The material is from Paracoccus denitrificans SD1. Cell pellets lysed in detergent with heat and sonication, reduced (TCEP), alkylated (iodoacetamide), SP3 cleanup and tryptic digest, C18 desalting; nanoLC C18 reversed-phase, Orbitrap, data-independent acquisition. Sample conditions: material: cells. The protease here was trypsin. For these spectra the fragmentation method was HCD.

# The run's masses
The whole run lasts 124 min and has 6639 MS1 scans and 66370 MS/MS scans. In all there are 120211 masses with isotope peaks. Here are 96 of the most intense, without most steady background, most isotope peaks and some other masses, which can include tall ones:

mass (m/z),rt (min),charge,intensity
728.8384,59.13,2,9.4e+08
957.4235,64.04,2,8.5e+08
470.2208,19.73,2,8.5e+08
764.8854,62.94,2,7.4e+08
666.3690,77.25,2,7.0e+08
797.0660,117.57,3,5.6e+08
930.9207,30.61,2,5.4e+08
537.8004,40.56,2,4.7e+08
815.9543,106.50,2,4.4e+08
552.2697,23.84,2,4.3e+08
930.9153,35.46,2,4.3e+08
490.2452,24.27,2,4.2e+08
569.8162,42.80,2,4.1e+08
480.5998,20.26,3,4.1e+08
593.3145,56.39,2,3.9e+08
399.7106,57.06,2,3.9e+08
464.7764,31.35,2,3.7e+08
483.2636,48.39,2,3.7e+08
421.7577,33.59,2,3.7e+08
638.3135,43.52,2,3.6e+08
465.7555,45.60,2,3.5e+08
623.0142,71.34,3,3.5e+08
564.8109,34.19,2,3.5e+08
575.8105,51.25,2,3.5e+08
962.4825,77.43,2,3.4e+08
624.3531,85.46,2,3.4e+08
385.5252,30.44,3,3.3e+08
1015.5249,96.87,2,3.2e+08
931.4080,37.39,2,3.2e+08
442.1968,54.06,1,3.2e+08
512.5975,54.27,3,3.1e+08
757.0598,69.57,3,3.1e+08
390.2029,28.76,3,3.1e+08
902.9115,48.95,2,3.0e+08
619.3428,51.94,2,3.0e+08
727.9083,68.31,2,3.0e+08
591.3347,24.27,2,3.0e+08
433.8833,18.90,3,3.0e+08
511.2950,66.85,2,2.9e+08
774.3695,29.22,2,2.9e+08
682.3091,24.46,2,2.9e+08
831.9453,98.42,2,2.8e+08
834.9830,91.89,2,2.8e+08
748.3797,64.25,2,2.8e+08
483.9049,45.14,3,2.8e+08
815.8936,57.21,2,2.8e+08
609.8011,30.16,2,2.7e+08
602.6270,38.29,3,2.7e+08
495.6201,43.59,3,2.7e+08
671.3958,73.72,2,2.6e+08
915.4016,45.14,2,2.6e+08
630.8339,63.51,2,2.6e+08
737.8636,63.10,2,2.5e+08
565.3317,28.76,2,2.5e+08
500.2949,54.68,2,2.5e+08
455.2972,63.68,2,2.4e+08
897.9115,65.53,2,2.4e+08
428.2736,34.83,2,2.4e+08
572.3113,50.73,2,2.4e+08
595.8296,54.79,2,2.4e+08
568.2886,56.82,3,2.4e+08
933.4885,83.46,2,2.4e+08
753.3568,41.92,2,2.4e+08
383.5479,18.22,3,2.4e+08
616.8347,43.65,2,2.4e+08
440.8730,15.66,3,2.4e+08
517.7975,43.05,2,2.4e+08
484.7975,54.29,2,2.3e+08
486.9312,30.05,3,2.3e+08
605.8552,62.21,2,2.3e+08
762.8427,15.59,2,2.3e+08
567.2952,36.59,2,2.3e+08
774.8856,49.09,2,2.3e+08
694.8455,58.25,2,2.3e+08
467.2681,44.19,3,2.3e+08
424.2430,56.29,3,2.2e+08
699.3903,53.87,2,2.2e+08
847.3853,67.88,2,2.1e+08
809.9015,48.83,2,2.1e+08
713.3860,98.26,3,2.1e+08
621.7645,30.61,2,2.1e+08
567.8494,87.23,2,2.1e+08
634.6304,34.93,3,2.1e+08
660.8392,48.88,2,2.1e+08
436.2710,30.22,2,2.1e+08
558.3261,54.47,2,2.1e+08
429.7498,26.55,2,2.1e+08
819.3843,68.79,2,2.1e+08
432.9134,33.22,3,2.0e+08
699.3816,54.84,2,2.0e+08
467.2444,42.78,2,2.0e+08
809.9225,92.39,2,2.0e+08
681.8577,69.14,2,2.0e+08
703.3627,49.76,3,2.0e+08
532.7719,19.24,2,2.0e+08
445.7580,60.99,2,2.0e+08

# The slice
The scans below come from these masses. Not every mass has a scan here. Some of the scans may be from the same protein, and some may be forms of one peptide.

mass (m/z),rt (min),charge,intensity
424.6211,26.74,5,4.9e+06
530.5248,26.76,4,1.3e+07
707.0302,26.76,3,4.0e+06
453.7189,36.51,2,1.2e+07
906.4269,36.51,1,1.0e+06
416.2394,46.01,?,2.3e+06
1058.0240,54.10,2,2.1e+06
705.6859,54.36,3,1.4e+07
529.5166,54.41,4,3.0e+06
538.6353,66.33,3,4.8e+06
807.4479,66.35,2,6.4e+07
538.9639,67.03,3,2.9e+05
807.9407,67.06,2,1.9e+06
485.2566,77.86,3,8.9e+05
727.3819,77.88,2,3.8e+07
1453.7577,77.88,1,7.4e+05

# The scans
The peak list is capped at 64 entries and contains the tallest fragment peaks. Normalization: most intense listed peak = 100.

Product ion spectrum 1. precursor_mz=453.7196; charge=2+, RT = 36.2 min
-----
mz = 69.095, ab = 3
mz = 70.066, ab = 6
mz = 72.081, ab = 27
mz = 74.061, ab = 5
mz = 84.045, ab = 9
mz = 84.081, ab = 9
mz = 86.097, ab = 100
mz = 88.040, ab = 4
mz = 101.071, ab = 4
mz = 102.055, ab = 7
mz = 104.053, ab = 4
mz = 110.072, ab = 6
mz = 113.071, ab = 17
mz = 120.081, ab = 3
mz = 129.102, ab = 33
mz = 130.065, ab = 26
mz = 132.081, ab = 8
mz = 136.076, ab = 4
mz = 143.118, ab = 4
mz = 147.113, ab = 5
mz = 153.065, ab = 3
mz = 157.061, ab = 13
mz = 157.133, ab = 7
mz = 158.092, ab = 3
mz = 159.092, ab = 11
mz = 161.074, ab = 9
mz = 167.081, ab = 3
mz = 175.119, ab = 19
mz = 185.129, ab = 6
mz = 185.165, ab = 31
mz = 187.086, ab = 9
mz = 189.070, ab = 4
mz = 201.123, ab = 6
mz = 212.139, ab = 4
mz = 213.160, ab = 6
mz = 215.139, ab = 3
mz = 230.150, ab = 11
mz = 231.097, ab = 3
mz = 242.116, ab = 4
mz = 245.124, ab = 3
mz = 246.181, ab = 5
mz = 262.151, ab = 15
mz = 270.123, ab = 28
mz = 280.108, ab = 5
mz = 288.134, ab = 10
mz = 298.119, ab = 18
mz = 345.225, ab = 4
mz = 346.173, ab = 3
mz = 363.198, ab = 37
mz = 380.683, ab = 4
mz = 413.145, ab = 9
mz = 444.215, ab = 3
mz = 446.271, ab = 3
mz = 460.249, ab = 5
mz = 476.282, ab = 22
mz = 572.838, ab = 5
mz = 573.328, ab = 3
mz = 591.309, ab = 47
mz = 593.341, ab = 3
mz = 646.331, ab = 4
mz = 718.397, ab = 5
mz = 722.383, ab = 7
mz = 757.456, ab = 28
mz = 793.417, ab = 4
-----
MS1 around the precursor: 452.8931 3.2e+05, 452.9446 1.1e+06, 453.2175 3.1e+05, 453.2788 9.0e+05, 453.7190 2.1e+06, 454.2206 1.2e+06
Ranking:
- EWDLTSR [99%]
Fragment matches: 86.10 is imm(L/I), 591.31 is y(5)+, 363.20 is y(3)+, 476.28 is y(4)+, 175.12 is y(1)+, 298.12 is b(2)-H2O+, 262.15 is y(2)+, 159.09 is imm(W), 288.13 is a(2)+, 413.15 is b(3)-H2O+, 84.05 is imm(E-H2O), 102.06 is a(1)+, 74.06 is imm(T), 88.04 is imm(D), 380.68 is y(6)-NH3++, 245.12 is y(2)-NH3+, 346.17 is y(3)-NH3+, 215.14 is internal LT, 158.09 is y(1)-NH3+

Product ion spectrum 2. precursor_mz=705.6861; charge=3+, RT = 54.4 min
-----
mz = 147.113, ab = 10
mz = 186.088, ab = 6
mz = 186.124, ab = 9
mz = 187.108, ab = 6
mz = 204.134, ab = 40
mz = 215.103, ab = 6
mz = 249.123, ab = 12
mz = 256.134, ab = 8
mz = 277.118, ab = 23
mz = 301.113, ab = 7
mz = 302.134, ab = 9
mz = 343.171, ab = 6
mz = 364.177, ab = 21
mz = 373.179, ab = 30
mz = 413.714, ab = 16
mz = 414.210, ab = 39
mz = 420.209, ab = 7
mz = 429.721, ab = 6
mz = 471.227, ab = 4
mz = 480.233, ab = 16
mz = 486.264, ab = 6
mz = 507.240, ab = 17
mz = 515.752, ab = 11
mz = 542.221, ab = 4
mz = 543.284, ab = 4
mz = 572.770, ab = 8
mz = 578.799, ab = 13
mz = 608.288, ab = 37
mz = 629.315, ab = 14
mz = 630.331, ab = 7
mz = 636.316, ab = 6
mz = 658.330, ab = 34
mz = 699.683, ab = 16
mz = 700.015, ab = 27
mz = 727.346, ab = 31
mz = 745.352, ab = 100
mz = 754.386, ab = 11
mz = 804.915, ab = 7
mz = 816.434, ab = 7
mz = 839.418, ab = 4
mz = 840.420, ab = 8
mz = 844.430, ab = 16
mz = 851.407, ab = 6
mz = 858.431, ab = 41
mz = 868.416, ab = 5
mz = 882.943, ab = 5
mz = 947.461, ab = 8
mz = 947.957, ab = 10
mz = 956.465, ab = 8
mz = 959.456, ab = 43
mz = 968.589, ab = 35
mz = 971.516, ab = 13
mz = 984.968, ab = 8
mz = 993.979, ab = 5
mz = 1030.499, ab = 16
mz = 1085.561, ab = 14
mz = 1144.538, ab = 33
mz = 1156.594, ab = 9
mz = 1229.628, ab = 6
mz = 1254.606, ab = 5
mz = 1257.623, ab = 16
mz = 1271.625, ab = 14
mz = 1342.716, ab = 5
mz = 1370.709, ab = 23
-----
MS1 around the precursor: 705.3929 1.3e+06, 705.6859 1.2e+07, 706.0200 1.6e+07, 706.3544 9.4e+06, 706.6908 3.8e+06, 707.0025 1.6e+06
Ranking:
- RGEAPFSVDANLLHTSSEGK [99%]
Fragment matches: 745.35 is b(7)+, 959.46 is b(9)+, 858.43 is y(8)+, 204.13 is y(2)+, 414.21 is b(4)+, 608.29 is y(6)+, 658.33 is b(6)+, 1144.54 is b(11)+, 727.35 is b(7)-H2O+, 373.18 is b(7)++, 700.02 is parent-NH3+++, 1370.71 is b(13)+, 364.18 is b(7)-H2O++, 507.24 is y(5)+, 1030.50 is b(10)+, 844.43 is b(8)+, 1257.62 is b(12)+, 413.71 is b(8)-H2O++, 480.23 is b(9)++, 699.68 is parent-H2O+++, 629.32 is b(12)++, 1085.56 is y(10)+, 1271.63 is y(12)+, 578.80 is y(11)++, 971.52 is y(9)+, 515.75 is b(10)++, 754.39 is b(14)++, 147.11 is y(1)+, 947.96 is b(18)-NH3++, 302.13 is internal SVD, 186.12 is y(2)-H2O+, 1156.59 is y(11)+, 956.47 is b(18)++, 840.42 is y(8)-H2O+, 256.13 is b(5)++, 984.97 is b(19)++, 947.46 is b(18)-H2O++, 572.77 is b(11)++, 301.11 is internal DAN, 816.43 is a(8)+, 804.92 is b(15)++, 630.33 is a(6)+, 420.21 is y(4)+, 486.26 is y(9)++, 1229.63 is a(12)+, 429.72 is y(8)++, 636.32 is y(12)++, 343.17 is b(3)+, 187.11 is y(2)-NH3+, 215.10 is internal VD, 186.09 is internal AN, 882.94 is b(17)-H2O++, 1254.61 is y(12)-NH3+, 1342.72 is a(13)+, 471.23 is b(9)-H2O++, 543.28 is y(10)++, 839.42 is b(16)-H2O++

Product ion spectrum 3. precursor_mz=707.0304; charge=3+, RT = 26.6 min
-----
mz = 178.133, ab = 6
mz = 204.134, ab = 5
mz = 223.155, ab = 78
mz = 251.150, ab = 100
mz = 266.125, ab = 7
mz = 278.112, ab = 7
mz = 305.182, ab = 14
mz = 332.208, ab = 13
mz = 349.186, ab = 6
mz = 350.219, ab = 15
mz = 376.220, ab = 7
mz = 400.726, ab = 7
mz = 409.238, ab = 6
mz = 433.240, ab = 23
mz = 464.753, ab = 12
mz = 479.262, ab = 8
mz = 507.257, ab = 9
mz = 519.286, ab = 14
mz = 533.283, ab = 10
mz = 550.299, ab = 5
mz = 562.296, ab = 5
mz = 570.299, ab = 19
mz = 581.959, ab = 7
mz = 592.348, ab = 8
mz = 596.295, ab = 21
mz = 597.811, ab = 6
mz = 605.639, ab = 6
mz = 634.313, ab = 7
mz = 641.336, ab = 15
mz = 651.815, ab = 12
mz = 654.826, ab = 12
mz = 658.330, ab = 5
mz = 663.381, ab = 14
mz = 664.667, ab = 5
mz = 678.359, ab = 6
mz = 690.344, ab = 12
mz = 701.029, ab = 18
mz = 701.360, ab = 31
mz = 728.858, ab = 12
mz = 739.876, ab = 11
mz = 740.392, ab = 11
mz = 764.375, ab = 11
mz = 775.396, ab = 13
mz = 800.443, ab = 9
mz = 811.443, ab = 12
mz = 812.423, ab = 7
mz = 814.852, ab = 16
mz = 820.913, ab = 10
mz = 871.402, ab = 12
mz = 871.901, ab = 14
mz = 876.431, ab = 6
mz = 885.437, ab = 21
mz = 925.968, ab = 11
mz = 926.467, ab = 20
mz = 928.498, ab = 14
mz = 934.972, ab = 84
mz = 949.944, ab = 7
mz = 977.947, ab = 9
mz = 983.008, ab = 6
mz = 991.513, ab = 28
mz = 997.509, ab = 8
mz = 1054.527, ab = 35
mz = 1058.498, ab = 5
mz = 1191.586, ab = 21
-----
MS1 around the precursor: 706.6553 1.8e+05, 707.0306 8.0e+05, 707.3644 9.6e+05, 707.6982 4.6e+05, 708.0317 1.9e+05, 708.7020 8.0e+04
Ranking:
- HLVEIAHQHGADAVAHGATGK [99%]
Fragment matches: 251.15 is b(2)+, 934.97 is y(19)++, 223.16 is a(2)+, 1054.53 is y(12)+, 701.36 is parent-NH3+++, 991.51 is y(20)++, 433.24 is y(5)+, 596.30 is y(13)++, 885.44 is y(18)++, 1191.59 is y(13)+, 926.47 is y(10)+, 570.30 is y(6)+, 701.03 is parent-H2O+++, 350.22 is b(3)+, 641.34 is y(7)+, 663.38 is b(6)+, 305.18 is y(3)+, 928.50 is b(8)+, 332.21 is b(3)-H2O+, 775.40 is b(15)++, 811.44 is y(9)+, 654.83 is b(12)++, 728.86 is y(15)++, 464.75 is b(8)++, 651.82 is y(14)-NH3++, 690.34 is b(13)++, 764.38 is y(16)++, 925.97 is y(19)-H2O++, 739.88 is b(14)++, 820.91 is y(17)++, 533.28 is b(9)++, 800.44 is b(7)+, 479.26 is b(4)+, 997.51 is y(11)+, 592.35 is b(5)+, 266.13 is internal HQ, 376.22 is y(4)+, 400.73 is b(7)++, 876.43 is y(18)-H2O++, 983.01 is y(20)-NH3++, 204.13 is y(2)+

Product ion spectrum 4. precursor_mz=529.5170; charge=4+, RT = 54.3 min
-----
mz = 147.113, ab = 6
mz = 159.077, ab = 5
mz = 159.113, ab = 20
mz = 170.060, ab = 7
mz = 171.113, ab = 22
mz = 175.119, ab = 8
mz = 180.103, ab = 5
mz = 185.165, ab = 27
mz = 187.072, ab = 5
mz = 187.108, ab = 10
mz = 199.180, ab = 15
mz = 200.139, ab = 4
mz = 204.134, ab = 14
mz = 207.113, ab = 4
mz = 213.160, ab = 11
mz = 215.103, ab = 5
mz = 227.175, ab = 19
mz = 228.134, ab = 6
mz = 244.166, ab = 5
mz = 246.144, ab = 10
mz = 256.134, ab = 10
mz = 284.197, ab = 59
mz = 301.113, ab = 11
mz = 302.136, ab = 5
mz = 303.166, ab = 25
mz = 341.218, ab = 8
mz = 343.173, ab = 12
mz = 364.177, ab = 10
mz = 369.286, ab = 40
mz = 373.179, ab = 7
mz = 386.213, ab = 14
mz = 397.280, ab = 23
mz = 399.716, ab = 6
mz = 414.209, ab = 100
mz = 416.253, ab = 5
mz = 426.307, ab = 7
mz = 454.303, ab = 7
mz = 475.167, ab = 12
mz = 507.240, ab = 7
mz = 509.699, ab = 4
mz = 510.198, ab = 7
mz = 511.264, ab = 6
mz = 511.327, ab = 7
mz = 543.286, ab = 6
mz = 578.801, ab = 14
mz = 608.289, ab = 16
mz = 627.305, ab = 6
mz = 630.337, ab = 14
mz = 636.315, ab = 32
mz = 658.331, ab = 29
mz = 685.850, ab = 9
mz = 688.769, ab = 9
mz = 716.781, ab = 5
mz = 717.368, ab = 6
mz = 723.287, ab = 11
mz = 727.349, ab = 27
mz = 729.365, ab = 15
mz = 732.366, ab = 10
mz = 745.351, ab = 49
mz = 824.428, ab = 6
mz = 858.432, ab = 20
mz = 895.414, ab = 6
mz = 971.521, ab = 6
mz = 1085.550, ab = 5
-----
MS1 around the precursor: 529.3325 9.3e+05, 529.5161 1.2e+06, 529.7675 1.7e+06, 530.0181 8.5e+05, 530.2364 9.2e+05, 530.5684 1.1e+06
The same neutral mass as scan 2, at another charge and at about the same time. Shared peaks include that scan's y(5)+, y(6)+, y(8)+, y(9)+, y(10)+, y(10)++, y(11)++ and y(12)++.
Ranking:
- RGEAPFSVDANLLHTSSEGK [99%]
Fragment matches: 414.21 is b(4)+, 636.32 is y(12)++, 658.33 is b(6)+, 727.35 is b(7)-H2O+, 858.43 is y(8)+, 227.18 is internal LL, 608.29 is y(6)+, 729.37 is y(14)++, 199.18 is internal LL-CO, 630.34 is a(6)+, 578.80 is y(11)++, 204.13 is y(2)+, 386.21 is a(4)+, 343.17 is b(3)+, 301.11 is internal DAN, 187.11 is y(2)-NH3+, 364.18 is b(7)-H2O++, 256.13 is b(5)++, 685.85 is b(13)++, 341.22 is internal NLL, 373.18 is b(7)++, 507.24 is y(5)+, 228.13 is internal NL, 971.52 is y(9)+, 147.11 is y(1)+, 511.26 is b(5)+, 627.31 is y(12)-H2O++, 543.29 is y(10)++, 187.07 is internal GE, 302.14 is internal SVD, 215.10 is internal VD, 1085.55 is y(10)+, 159.08 is internal GE-CO, 200.14 is internal NL-CO

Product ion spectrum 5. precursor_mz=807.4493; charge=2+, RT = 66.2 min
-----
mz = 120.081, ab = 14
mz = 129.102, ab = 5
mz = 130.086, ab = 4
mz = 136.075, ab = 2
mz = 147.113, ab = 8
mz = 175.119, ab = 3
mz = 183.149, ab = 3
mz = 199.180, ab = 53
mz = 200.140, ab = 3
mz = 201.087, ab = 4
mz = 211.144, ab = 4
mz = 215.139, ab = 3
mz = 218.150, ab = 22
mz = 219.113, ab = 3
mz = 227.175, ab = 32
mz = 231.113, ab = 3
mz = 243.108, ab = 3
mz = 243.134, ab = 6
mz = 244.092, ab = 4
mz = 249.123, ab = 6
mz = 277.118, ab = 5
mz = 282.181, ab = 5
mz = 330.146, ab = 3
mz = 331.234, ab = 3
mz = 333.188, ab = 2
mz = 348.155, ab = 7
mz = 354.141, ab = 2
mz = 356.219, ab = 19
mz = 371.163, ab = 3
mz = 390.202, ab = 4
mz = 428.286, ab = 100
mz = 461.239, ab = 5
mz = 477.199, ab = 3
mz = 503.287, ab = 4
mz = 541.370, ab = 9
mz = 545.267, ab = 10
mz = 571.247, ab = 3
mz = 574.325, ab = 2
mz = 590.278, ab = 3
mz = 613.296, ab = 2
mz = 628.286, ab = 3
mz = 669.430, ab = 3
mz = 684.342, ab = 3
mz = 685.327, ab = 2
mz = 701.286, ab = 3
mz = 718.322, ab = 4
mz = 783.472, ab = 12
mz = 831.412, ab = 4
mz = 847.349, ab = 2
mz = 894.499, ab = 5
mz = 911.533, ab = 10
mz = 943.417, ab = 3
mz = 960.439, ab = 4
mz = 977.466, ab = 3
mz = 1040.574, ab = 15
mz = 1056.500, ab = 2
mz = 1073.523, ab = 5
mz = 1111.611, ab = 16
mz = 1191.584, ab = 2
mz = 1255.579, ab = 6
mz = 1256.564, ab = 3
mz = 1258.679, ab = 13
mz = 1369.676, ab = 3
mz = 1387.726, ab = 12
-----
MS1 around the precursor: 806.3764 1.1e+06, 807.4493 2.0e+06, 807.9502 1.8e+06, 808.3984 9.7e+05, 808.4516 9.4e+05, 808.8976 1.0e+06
Ranking:
- LIEFAEQNQIPIAK [99%]
Fragment matches: 428.29 is y(4)+, 199.18 is a(2)+, 227.18 is b(2)+, 218.15 is y(2)+, 356.22 is b(3)+, 1111.61 is y(10)+, 1040.57 is y(9)+, 120.08 is imm(F), 1258.68 is y(11)+, 1387.73 is y(12)+, 783.47 is y(7)+, 911.53 is y(8)+, 541.37 is y(5)+, 147.11 is y(1)+, 348.16 is internal EFA, 249.12 is internal EF-CO, 243.13 is internal IE, 461.24 is internal IEFA, 1073.52 is b(9)+, 282.18 is internal PIA, 277.12 is internal EF, 129.10 is y(1)-H2O+, 894.50 is y(8)-NH3+, 201.09 is internal AE, 503.29 is b(4)+, 390.20 is internal IEF, 130.09 is y(1)-NH3+, 211.14 is internal IP, 669.43 is y(6)+, 330.15 is internal EFA-H2O, 331.23 is y(3)+, 477.20 is internal EFAE, 200.14 is y(2)-H2O+, 243.11 is internal QN, 219.11 is internal FA, 215.14 is internal IE-CO, 183.15 is internal IP-CO, 1056.50 is b(9)-NH3+, 574.33 is b(5)+

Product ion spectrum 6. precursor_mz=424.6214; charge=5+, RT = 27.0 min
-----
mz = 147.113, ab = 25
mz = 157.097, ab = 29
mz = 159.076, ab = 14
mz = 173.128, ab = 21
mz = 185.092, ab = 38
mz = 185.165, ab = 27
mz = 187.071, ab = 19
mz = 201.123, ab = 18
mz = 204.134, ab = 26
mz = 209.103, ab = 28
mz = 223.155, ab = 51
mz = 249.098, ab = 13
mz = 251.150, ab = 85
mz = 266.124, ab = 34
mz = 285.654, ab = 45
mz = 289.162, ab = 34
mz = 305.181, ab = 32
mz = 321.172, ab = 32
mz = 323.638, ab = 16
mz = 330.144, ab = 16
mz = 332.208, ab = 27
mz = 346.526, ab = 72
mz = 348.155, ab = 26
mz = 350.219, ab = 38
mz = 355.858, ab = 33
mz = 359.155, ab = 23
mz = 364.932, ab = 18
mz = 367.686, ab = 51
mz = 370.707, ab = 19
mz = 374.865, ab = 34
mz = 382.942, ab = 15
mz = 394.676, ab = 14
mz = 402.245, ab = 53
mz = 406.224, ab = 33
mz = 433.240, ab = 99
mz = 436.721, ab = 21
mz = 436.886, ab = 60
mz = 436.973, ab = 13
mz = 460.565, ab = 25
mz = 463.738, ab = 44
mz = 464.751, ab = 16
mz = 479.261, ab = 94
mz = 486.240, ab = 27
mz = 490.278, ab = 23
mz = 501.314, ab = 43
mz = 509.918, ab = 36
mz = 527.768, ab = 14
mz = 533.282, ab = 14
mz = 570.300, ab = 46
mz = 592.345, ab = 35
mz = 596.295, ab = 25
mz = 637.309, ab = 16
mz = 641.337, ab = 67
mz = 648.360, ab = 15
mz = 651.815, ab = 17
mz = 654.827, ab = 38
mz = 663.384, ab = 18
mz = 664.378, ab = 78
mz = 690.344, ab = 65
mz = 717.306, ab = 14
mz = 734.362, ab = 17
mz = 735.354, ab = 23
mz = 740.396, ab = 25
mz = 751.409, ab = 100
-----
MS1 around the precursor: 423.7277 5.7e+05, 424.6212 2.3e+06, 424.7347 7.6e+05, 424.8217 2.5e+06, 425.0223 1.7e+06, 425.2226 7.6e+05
The same neutral mass as scan 3, in a different charge state and at about the same time. Shared peaks include scan 3's b(12)++, b(13)++, y(2)+, y(3)+, y(5)+, y(6)+, y(7)+ and y(13)++.
Ranking:
- HLVEIAHQHGADAVAHGATGK [99%]
Fragment matches: 433.24 is y(5)+, 479.26 is b(4)+, 251.15 is b(2)+, 641.34 is y(7)+, 690.34 is b(13)++, 436.89 is b(12)+++, 223.16 is a(2)+, 570.30 is y(6)+, 285.65 is y(6)++, 463.74 is y(10)++, 654.83 is b(12)++, 350.22 is b(3)+, 509.92 is y(16)+++, 592.35 is b(5)+, 266.12 is internal HQ, 374.87 is b(10)+++, 406.22 is y(9)++, 355.86 is b(9)+++, 305.18 is y(3)+, 321.17 is y(7)++, 209.10 is internal AH, 486.24 is y(15)+++, 332.21 is b(3)-H2O+, 204.13 is y(2)+, 147.11 is y(1)+, 460.57 is b(13)+++, 596.30 is y(13)++, 370.71 is y(8)++, 187.07 is internal AD, 663.38 is b(6)+, 651.82 is y(14)-NH3++, 464.75 is b(8)++, 527.77 is y(12)++, 533.28 is b(9)++, 159.08 is internal TG

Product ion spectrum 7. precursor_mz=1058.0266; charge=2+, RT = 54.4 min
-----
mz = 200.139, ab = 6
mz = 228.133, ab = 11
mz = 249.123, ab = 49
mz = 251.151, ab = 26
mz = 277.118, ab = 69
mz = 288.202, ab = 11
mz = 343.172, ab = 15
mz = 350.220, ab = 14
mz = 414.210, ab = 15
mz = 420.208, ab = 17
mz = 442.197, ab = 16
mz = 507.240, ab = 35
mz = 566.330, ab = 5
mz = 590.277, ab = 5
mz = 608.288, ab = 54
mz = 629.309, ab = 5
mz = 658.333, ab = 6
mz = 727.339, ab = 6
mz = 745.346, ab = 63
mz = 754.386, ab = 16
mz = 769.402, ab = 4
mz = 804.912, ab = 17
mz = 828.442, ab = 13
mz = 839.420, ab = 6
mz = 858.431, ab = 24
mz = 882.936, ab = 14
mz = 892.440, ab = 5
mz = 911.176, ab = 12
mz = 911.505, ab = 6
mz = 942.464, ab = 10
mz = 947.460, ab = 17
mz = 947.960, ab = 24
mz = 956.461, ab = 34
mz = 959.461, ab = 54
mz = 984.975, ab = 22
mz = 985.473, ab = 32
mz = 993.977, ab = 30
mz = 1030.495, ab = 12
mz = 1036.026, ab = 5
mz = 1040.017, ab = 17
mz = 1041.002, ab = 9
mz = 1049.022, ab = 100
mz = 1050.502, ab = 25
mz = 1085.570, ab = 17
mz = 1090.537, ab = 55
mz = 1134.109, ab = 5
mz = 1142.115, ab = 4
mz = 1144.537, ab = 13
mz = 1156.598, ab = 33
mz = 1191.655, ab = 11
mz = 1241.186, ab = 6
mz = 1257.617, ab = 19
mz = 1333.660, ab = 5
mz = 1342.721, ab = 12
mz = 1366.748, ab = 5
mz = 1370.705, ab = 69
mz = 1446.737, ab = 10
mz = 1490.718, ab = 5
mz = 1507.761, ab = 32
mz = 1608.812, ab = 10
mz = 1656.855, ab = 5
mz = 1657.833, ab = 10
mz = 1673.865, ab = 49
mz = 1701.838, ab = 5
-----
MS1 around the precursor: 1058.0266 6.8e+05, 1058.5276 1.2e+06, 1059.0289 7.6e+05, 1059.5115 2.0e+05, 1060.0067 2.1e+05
Same neutral mass as scan 4, in a different charge state and at about the same time. The peaks in common include that scan's b(3)+, b(4)+, b(6)+, y(5)+, y(6)+, y(8)+ and y(10)+.
Ranking:
- RGEAPFSVDANLLHTSSEGK [98%]
Fragment matches: 1049.02 is parent-H2O++, 1370.71 is b(13)+, 745.35 is y(7)+, 608.29 is y(6)+, 959.46 is b(9)+, 507.24 is y(5)+, 956.46 is b(18)++, 1156.60 is y(11)+, 1507.76 is b(14)+, 985.47 is b(19)++ isotope, 251.15 is internal LH, 858.43 is y(8)+, 947.96 is b(18)-NH3++, 984.98 is b(19)++, 1257.62 is b(12)+, 420.21 is y(4)+, 804.91 is b(15)++, 947.46 is b(18)-H2O++, 1085.57 is y(10)+, 754.39 is b(14)++, 343.17 is b(3)+, 414.21 is b(4)+, 882.94 is b(17)-H2O++, 1144.54 is b(11)+, 1030.50 is b(10)+, 228.13 is internal NL, 1608.81 is b(15)+, 942.46 is y(18)-H2O++, 839.42 is b(16)-H2O++, 658.33 is b(6)+, 200.14 is internal NL-CO, 629.31 is b(12)++, 1701.84 is y(16)+, 590.28 is y(6)-H2O+

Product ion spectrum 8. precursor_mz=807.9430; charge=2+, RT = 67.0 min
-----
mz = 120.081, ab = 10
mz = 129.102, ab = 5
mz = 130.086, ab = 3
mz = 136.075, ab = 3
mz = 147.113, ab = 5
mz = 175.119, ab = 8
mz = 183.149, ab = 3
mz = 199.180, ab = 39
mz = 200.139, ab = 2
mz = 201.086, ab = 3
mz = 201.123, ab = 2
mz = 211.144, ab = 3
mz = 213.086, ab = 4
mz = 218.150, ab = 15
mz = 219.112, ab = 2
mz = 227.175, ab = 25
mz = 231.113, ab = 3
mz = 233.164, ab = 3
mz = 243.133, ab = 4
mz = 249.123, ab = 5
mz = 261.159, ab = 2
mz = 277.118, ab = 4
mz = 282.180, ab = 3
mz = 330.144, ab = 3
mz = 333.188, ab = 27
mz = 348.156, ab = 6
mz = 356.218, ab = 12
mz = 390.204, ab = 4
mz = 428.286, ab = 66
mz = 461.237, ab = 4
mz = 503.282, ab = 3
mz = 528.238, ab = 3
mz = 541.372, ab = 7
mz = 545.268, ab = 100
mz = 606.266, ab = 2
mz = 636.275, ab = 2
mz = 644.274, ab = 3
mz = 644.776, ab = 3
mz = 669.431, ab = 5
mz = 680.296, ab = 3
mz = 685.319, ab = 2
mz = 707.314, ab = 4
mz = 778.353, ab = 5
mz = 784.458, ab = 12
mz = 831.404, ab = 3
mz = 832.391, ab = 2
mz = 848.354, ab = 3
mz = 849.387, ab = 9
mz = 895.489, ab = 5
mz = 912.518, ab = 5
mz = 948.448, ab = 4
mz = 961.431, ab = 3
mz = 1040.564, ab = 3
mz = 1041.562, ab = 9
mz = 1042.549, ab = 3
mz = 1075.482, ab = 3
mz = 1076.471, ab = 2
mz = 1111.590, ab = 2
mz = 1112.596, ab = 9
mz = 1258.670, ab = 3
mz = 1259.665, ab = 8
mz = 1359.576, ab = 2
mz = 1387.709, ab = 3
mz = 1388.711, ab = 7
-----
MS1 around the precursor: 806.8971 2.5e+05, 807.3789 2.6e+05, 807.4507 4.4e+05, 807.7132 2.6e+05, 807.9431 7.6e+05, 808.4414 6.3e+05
Against scan 5, the neutral mass is about 0.99 Da heavier. Recurring here: that scan's b(2)+, b(3)+, b(4)+, y(1)+, y(2)+, y(4)+, y(5)+ and y(6)+. Shifted by that mass: that scan's y(7)+ to 784.46, y(8)+ to 912.52, y(9)+ to 1041.56, y(10)+ to 1112.60, y(11)+ to 1259.67.
Ranking:
- LIEFAEQN[+0.9840]QIPIAK [99%]
Fragment matches: 428.29 is y(4)+, 199.18 is a(2)+, 227.18 is b(2)+, 218.15 is y(2)+, 356.22 is b(3)+, 784.46 is y(7)+, 120.08 is imm(F), 1112.60 is y(10)+, 1041.56 is y(9)+, 1259.67 is y(11)+, 541.37 is y(5)+, 1388.71 is y(12)+, 348.16 is internal EFA, 895.49 is y(8)-NH3+, 669.43 is y(6)+, 147.11 is y(1)+, 912.52 is y(8)+, 129.10 is y(1)-H2O+, 249.12 is internal EF-CO, 243.13 is internal IE, 390.20 is internal IEF, 277.12 is internal EF, 461.24 is internal IEFA, 201.09 is internal AE, 183.15 is internal IP-CO, 282.18 is internal PIA, 130.09 is y(1)-NH3+, 211.14 is internal IP, 503.28 is b(4)+, 330.14 is internal EFA-H2O, 219.11 is internal FA, 200.14 is y(2)-H2O+, 201.12 is y(2)-NH3+

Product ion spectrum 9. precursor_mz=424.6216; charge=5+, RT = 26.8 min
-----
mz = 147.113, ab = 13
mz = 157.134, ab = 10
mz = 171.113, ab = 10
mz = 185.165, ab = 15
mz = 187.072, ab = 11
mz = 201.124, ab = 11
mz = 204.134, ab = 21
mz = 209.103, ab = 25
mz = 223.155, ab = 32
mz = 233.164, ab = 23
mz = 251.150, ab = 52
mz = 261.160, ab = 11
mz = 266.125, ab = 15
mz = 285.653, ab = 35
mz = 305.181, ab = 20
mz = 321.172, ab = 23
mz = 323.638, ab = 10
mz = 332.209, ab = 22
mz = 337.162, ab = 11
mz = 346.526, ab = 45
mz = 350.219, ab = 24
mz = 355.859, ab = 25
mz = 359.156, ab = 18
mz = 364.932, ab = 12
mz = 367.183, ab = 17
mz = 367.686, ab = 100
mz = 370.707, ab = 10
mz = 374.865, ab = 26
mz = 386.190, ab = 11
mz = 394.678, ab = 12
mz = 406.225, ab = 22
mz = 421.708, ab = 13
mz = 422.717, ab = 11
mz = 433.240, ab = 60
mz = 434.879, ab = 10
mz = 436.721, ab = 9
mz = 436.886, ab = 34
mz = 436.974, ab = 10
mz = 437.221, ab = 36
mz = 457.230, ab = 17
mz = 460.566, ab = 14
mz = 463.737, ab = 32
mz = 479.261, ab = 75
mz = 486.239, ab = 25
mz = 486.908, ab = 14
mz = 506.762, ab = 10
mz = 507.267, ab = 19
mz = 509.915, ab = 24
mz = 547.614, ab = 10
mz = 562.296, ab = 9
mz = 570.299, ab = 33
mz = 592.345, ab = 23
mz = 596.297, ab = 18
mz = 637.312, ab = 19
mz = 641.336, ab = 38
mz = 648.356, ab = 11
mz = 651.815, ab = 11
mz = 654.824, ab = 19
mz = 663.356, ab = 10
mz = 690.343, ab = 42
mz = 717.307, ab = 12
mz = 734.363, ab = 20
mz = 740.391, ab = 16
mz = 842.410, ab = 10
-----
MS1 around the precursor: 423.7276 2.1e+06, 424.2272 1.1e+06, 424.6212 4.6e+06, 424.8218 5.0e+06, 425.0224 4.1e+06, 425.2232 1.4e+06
The same precursor as scan 6 and at about the same time. Recurring here: scan 6's y(7)+, y(7)++, y(8)++, y(9)++, y(10)++, y(13)++, y(15)+++ and y(16)+++.
Ranking:
- HLVEIAHQHGADAVAHGATGK [99%]
Fragment matches: 479.26 is b(4)+, 433.24 is y(5)+, 251.15 is b(2)+, 690.34 is b(13)++, 641.34 is y(7)+, 437.22 is b(12)+++ isotope, 285.65 is y(6)++, 436.89 is b(12)+++, 570.30 is y(6)+, 463.74 is y(10)++, 223.16 is a(2)+, 374.87 is b(10)+++, 209.10 is internal AH, 486.24 is y(15)+++, 355.86 is b(9)+++, 509.92 is y(16)+++, 350.22 is b(3)+, 321.17 is y(7)++, 592.35 is b(5)+, 332.21 is b(3)-H2O+, 406.23 is y(9)++, 204.13 is y(2)+, 305.18 is y(3)+, 654.82 is b(12)++, 596.30 is y(13)++, 266.13 is internal HQ, 460.57 is b(13)+++, 147.11 is y(1)+, 337.16 is internal AHQ, 651.82 is y(14)-NH3++, 187.07 is internal AD, 547.61 is y(17)+++, 370.71 is y(8)++, 171.11 is internal AV

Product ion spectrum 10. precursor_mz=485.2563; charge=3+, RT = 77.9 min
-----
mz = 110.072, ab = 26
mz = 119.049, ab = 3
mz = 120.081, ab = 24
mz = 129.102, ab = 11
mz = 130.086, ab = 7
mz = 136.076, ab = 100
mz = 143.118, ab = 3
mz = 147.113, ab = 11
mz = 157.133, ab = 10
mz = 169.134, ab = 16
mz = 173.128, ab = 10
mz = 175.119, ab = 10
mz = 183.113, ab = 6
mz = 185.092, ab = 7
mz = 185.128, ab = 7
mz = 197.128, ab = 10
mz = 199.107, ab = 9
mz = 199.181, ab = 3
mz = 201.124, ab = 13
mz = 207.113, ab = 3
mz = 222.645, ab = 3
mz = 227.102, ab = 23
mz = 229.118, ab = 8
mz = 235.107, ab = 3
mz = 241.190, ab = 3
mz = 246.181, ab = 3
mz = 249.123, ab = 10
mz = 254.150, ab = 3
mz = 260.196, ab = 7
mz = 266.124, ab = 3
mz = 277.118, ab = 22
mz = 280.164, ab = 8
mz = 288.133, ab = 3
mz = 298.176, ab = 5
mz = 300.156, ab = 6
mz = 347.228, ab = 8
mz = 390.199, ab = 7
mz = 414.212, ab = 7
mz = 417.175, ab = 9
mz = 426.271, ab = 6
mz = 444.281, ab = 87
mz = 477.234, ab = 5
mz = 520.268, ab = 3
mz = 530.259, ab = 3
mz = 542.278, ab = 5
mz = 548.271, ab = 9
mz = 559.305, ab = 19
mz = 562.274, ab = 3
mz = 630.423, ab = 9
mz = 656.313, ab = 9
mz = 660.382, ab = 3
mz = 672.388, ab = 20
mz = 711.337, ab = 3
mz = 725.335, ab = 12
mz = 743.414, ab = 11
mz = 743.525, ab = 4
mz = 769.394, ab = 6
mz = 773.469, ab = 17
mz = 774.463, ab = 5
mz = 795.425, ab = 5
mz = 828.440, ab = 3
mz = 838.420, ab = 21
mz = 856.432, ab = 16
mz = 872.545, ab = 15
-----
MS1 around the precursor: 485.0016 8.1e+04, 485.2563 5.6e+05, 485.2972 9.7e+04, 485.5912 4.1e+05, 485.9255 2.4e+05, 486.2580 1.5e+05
Ranking:
- FELSAYALDPSIK [99%]
Fragment matches: 136.08 is imm(Y), 444.28 is y(4)+, 120.08 is imm(F), 277.12 is b(2)+, 672.39 is y(6)+, 559.31 is y(5)+, 201.12 is internal LS, 129.10 is y(1)-H2O+, 147.11 is y(1)+, 157.13 is internal AL-CO, 249.12 is a(2)+, 173.13 is internal LS-CO, 548.27 is b(5)+, 347.23 is y(3)+, 280.16 is internal PSI-H2O, 229.12 is internal LD, 185.13 is internal AL, 390.20 is b(3)+, 130.09 is y(1)-NH3+, 260.20 is y(2)+, 185.09 is internal PS, 426.27 is y(4)-H2O+, 300.16 is internal ALD, 183.11 is internal LS-H2O, 298.18 is internal PSI, 542.28 is y(5)-NH3+, 477.23 is b(4)+, 222.65 is y(4)++, 530.26 is b(5)-H2O+, 235.11 is internal AY, 711.34 is b(6)+, 207.11 is internal AY-CO

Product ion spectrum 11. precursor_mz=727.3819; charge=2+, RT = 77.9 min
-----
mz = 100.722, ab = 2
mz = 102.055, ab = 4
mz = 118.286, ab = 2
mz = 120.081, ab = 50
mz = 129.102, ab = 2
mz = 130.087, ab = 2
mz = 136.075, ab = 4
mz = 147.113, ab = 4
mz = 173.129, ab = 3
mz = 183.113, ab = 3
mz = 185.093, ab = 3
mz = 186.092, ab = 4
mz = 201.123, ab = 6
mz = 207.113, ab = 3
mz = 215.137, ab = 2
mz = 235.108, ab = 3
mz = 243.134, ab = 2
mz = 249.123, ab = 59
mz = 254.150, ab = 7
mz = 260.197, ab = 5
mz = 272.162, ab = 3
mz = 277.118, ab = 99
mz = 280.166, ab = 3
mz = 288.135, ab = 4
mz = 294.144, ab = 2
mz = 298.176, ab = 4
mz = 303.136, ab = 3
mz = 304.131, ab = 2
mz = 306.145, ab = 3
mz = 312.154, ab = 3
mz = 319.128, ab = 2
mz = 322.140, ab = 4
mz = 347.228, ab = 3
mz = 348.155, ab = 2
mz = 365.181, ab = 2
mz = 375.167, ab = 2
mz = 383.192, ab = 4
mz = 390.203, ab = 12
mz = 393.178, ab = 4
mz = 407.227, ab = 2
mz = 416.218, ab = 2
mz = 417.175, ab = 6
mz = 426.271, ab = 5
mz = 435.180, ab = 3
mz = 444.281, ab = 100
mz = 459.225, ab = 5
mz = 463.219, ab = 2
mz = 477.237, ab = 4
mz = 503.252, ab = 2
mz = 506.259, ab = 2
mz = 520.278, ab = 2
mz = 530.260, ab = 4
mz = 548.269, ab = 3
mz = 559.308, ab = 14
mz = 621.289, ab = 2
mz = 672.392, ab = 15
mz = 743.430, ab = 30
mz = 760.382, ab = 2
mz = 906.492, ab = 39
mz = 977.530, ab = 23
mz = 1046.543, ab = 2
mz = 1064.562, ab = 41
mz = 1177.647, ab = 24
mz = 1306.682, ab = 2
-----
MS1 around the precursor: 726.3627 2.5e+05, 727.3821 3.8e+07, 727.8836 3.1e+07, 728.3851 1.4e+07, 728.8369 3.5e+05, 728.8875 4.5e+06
Same neutral mass as scan 10, at another charge and at about the same time. Shared peaks include that scan's b(4)+, b(5)+, y(1)+, y(2)+, y(3)+, y(4)+, y(5)+ and y(6)+.
Ranking:
- FELSAYALDPSIK [99%]
Fragment matches: 444.28 is y(4)+, 277.12 is b(2)+, 249.12 is a(2)+, 120.08 is imm(F), 1064.56 is y(10)+, 906.49 is y(8)+, 743.43 is y(7)+, 1177.65 is y(11)+, 977.53 is y(9)+, 672.39 is y(6)+, 559.31 is y(5)+, 390.20 is b(3)+, 254.15 is internal LSA-H2O, 201.12 is internal LS, 426.27 is y(4)-H2O+, 260.20 is y(2)+, 459.23 is b(4)-H2O+, 322.14 is internal SAY, 136.08 is imm(Y), 147.11 is y(1)+, 477.24 is b(4)+, 393.18 is internal SAYA, 298.18 is internal PSI, 102.06 is imm(E), 530.26 is b(5)-H2O+, 235.11 is internal AY, 173.13 is internal LS-CO, 280.17 is internal PSI-H2O, 183.11 is internal LS-H2O, 207.11 is internal AY-CO, 306.15 is internal AYA, 272.16 is internal LSA, 185.09 is internal PS, 347.23 is y(3)+, 548.27 is b(5)+, 463.22 is internal YALD, 215.14 is internal EL-CO, 129.10 is y(1)-H2O+, 1046.54 is y(10)-H2O+, 130.09 is y(1)-NH3+, 520.28 is a(5)+, 243.13 is internal EL, 1306.68 is y(12)+, 304.13 is internal SAY-H2O

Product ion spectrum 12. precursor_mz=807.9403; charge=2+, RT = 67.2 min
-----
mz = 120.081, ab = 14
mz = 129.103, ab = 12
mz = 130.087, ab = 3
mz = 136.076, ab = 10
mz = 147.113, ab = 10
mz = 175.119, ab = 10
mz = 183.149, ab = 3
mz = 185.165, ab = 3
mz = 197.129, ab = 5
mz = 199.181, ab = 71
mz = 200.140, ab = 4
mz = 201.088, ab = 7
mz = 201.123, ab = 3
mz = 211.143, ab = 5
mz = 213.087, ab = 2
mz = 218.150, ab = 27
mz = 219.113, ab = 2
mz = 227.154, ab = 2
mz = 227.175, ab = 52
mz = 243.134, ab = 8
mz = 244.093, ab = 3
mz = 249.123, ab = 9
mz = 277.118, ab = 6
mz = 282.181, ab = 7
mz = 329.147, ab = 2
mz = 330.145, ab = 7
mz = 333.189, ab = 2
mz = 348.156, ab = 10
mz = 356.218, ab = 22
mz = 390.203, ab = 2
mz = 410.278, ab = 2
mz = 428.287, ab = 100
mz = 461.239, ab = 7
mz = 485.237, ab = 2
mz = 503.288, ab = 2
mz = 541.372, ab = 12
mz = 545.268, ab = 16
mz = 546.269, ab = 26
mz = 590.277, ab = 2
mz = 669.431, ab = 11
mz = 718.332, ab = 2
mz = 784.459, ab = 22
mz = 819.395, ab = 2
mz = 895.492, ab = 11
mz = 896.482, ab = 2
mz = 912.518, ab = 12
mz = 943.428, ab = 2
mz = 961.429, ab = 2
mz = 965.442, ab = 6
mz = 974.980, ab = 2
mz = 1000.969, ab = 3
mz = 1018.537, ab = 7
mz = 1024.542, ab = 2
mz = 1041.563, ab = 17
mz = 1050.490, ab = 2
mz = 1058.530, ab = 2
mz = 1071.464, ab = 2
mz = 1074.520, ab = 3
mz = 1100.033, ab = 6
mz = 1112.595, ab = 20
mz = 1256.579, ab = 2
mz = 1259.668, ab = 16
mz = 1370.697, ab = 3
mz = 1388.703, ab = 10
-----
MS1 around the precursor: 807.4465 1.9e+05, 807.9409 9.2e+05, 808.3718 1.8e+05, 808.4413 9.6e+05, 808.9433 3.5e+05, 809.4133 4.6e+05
Same precursor as scan 8 and at about the same time. Shared peaks include scan 8's y(5)+, y(6)+, y(7)+, y(8)+, y(9)+, y(10)+, y(11)+ and y(12)+.
Ranking:
- LIEFAEQN[+0.9840]QIPIAK [99%]
Fragment matches: 428.29 is y(4)+, 199.18 is a(2)+, 227.18 is b(2)+, 218.15 is y(2)+, 356.22 is b(3)+, 784.46 is y(7)+, 1112.60 is y(10)+, 1041.56 is y(9)+, 1259.67 is y(11)+, 120.08 is imm(F), 541.37 is y(5)+, 129.10 is y(1)-H2O+, 912.52 is y(8)+, 895.49 is y(8)-NH3+, 669.43 is y(6)+, 1388.70 is y(12)+, 147.11 is y(1)+, 348.16 is internal EFA, 249.12 is internal EF-CO, 243.13 is internal IE, 282.18 is internal PIA, 201.09 is internal AE, 461.24 is internal IEFA, 330.15 is internal EFA-H2O, 277.12 is internal EF, 211.14 is internal IP, 200.14 is y(2)-H2O+, 183.15 is internal IP-CO, 244.09 is internal QN[+0.9840], 1074.52 is b(9)+, 201.12 is y(2)-NH3+, 130.09 is y(1)-NH3+, 1370.70 is y(12)-H2O+, 503.29 is b(4)+, 219.11 is internal FA, 1024.54 is y(9)-NH3+, 410.28 is y(4)-H2O+, 329.15 is internal AEQ, 390.20 is internal IEF, 485.24 is internal QN[+0.9840]QI

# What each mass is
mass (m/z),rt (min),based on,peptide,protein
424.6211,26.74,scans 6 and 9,HLVEIAHQHGADAVAHGATGK,argG
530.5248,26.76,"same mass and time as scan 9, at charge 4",HLVEIAHQHGADAVAHGATGK,argG
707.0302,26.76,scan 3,HLVEIAHQHGADAVAHGATGK,argG
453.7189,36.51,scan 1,EWDLTSR,argG
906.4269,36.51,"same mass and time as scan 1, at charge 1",EWDLTSR,argG
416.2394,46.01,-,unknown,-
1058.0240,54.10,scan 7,RGEAPFSVDANLLHTSSEGK,argG
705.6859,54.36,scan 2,RGEAPFSVDANLLHTSSEGK,argG
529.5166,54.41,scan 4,RGEAPFSVDANLLHTSSEGK,argG
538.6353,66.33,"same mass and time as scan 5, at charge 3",LIEFAEQNQIPIAK,argG
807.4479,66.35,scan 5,LIEFAEQNQIPIAK,argG
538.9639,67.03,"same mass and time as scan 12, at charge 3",LIEFAEQN[+0.9840]QIPIAK,argG
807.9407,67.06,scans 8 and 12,LIEFAEQN[+0.9840]QIPIAK,argG
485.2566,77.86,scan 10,FELSAYALDPSIK,argG
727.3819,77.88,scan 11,FELSAYALDPSIK,argG
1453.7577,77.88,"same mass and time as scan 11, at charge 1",FELSAYALDPSIK,argG

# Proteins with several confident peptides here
- Scans 1, 2, 3, 4, 5, 6, 7, 8, 9, 10, 11 and 12: 5 peptides of Argininosuccinate synthase (argG, A1AZB7). These scans cover residues 105-125, 132-144, 151-157, 160-173 and 176-195 of its 408 residues.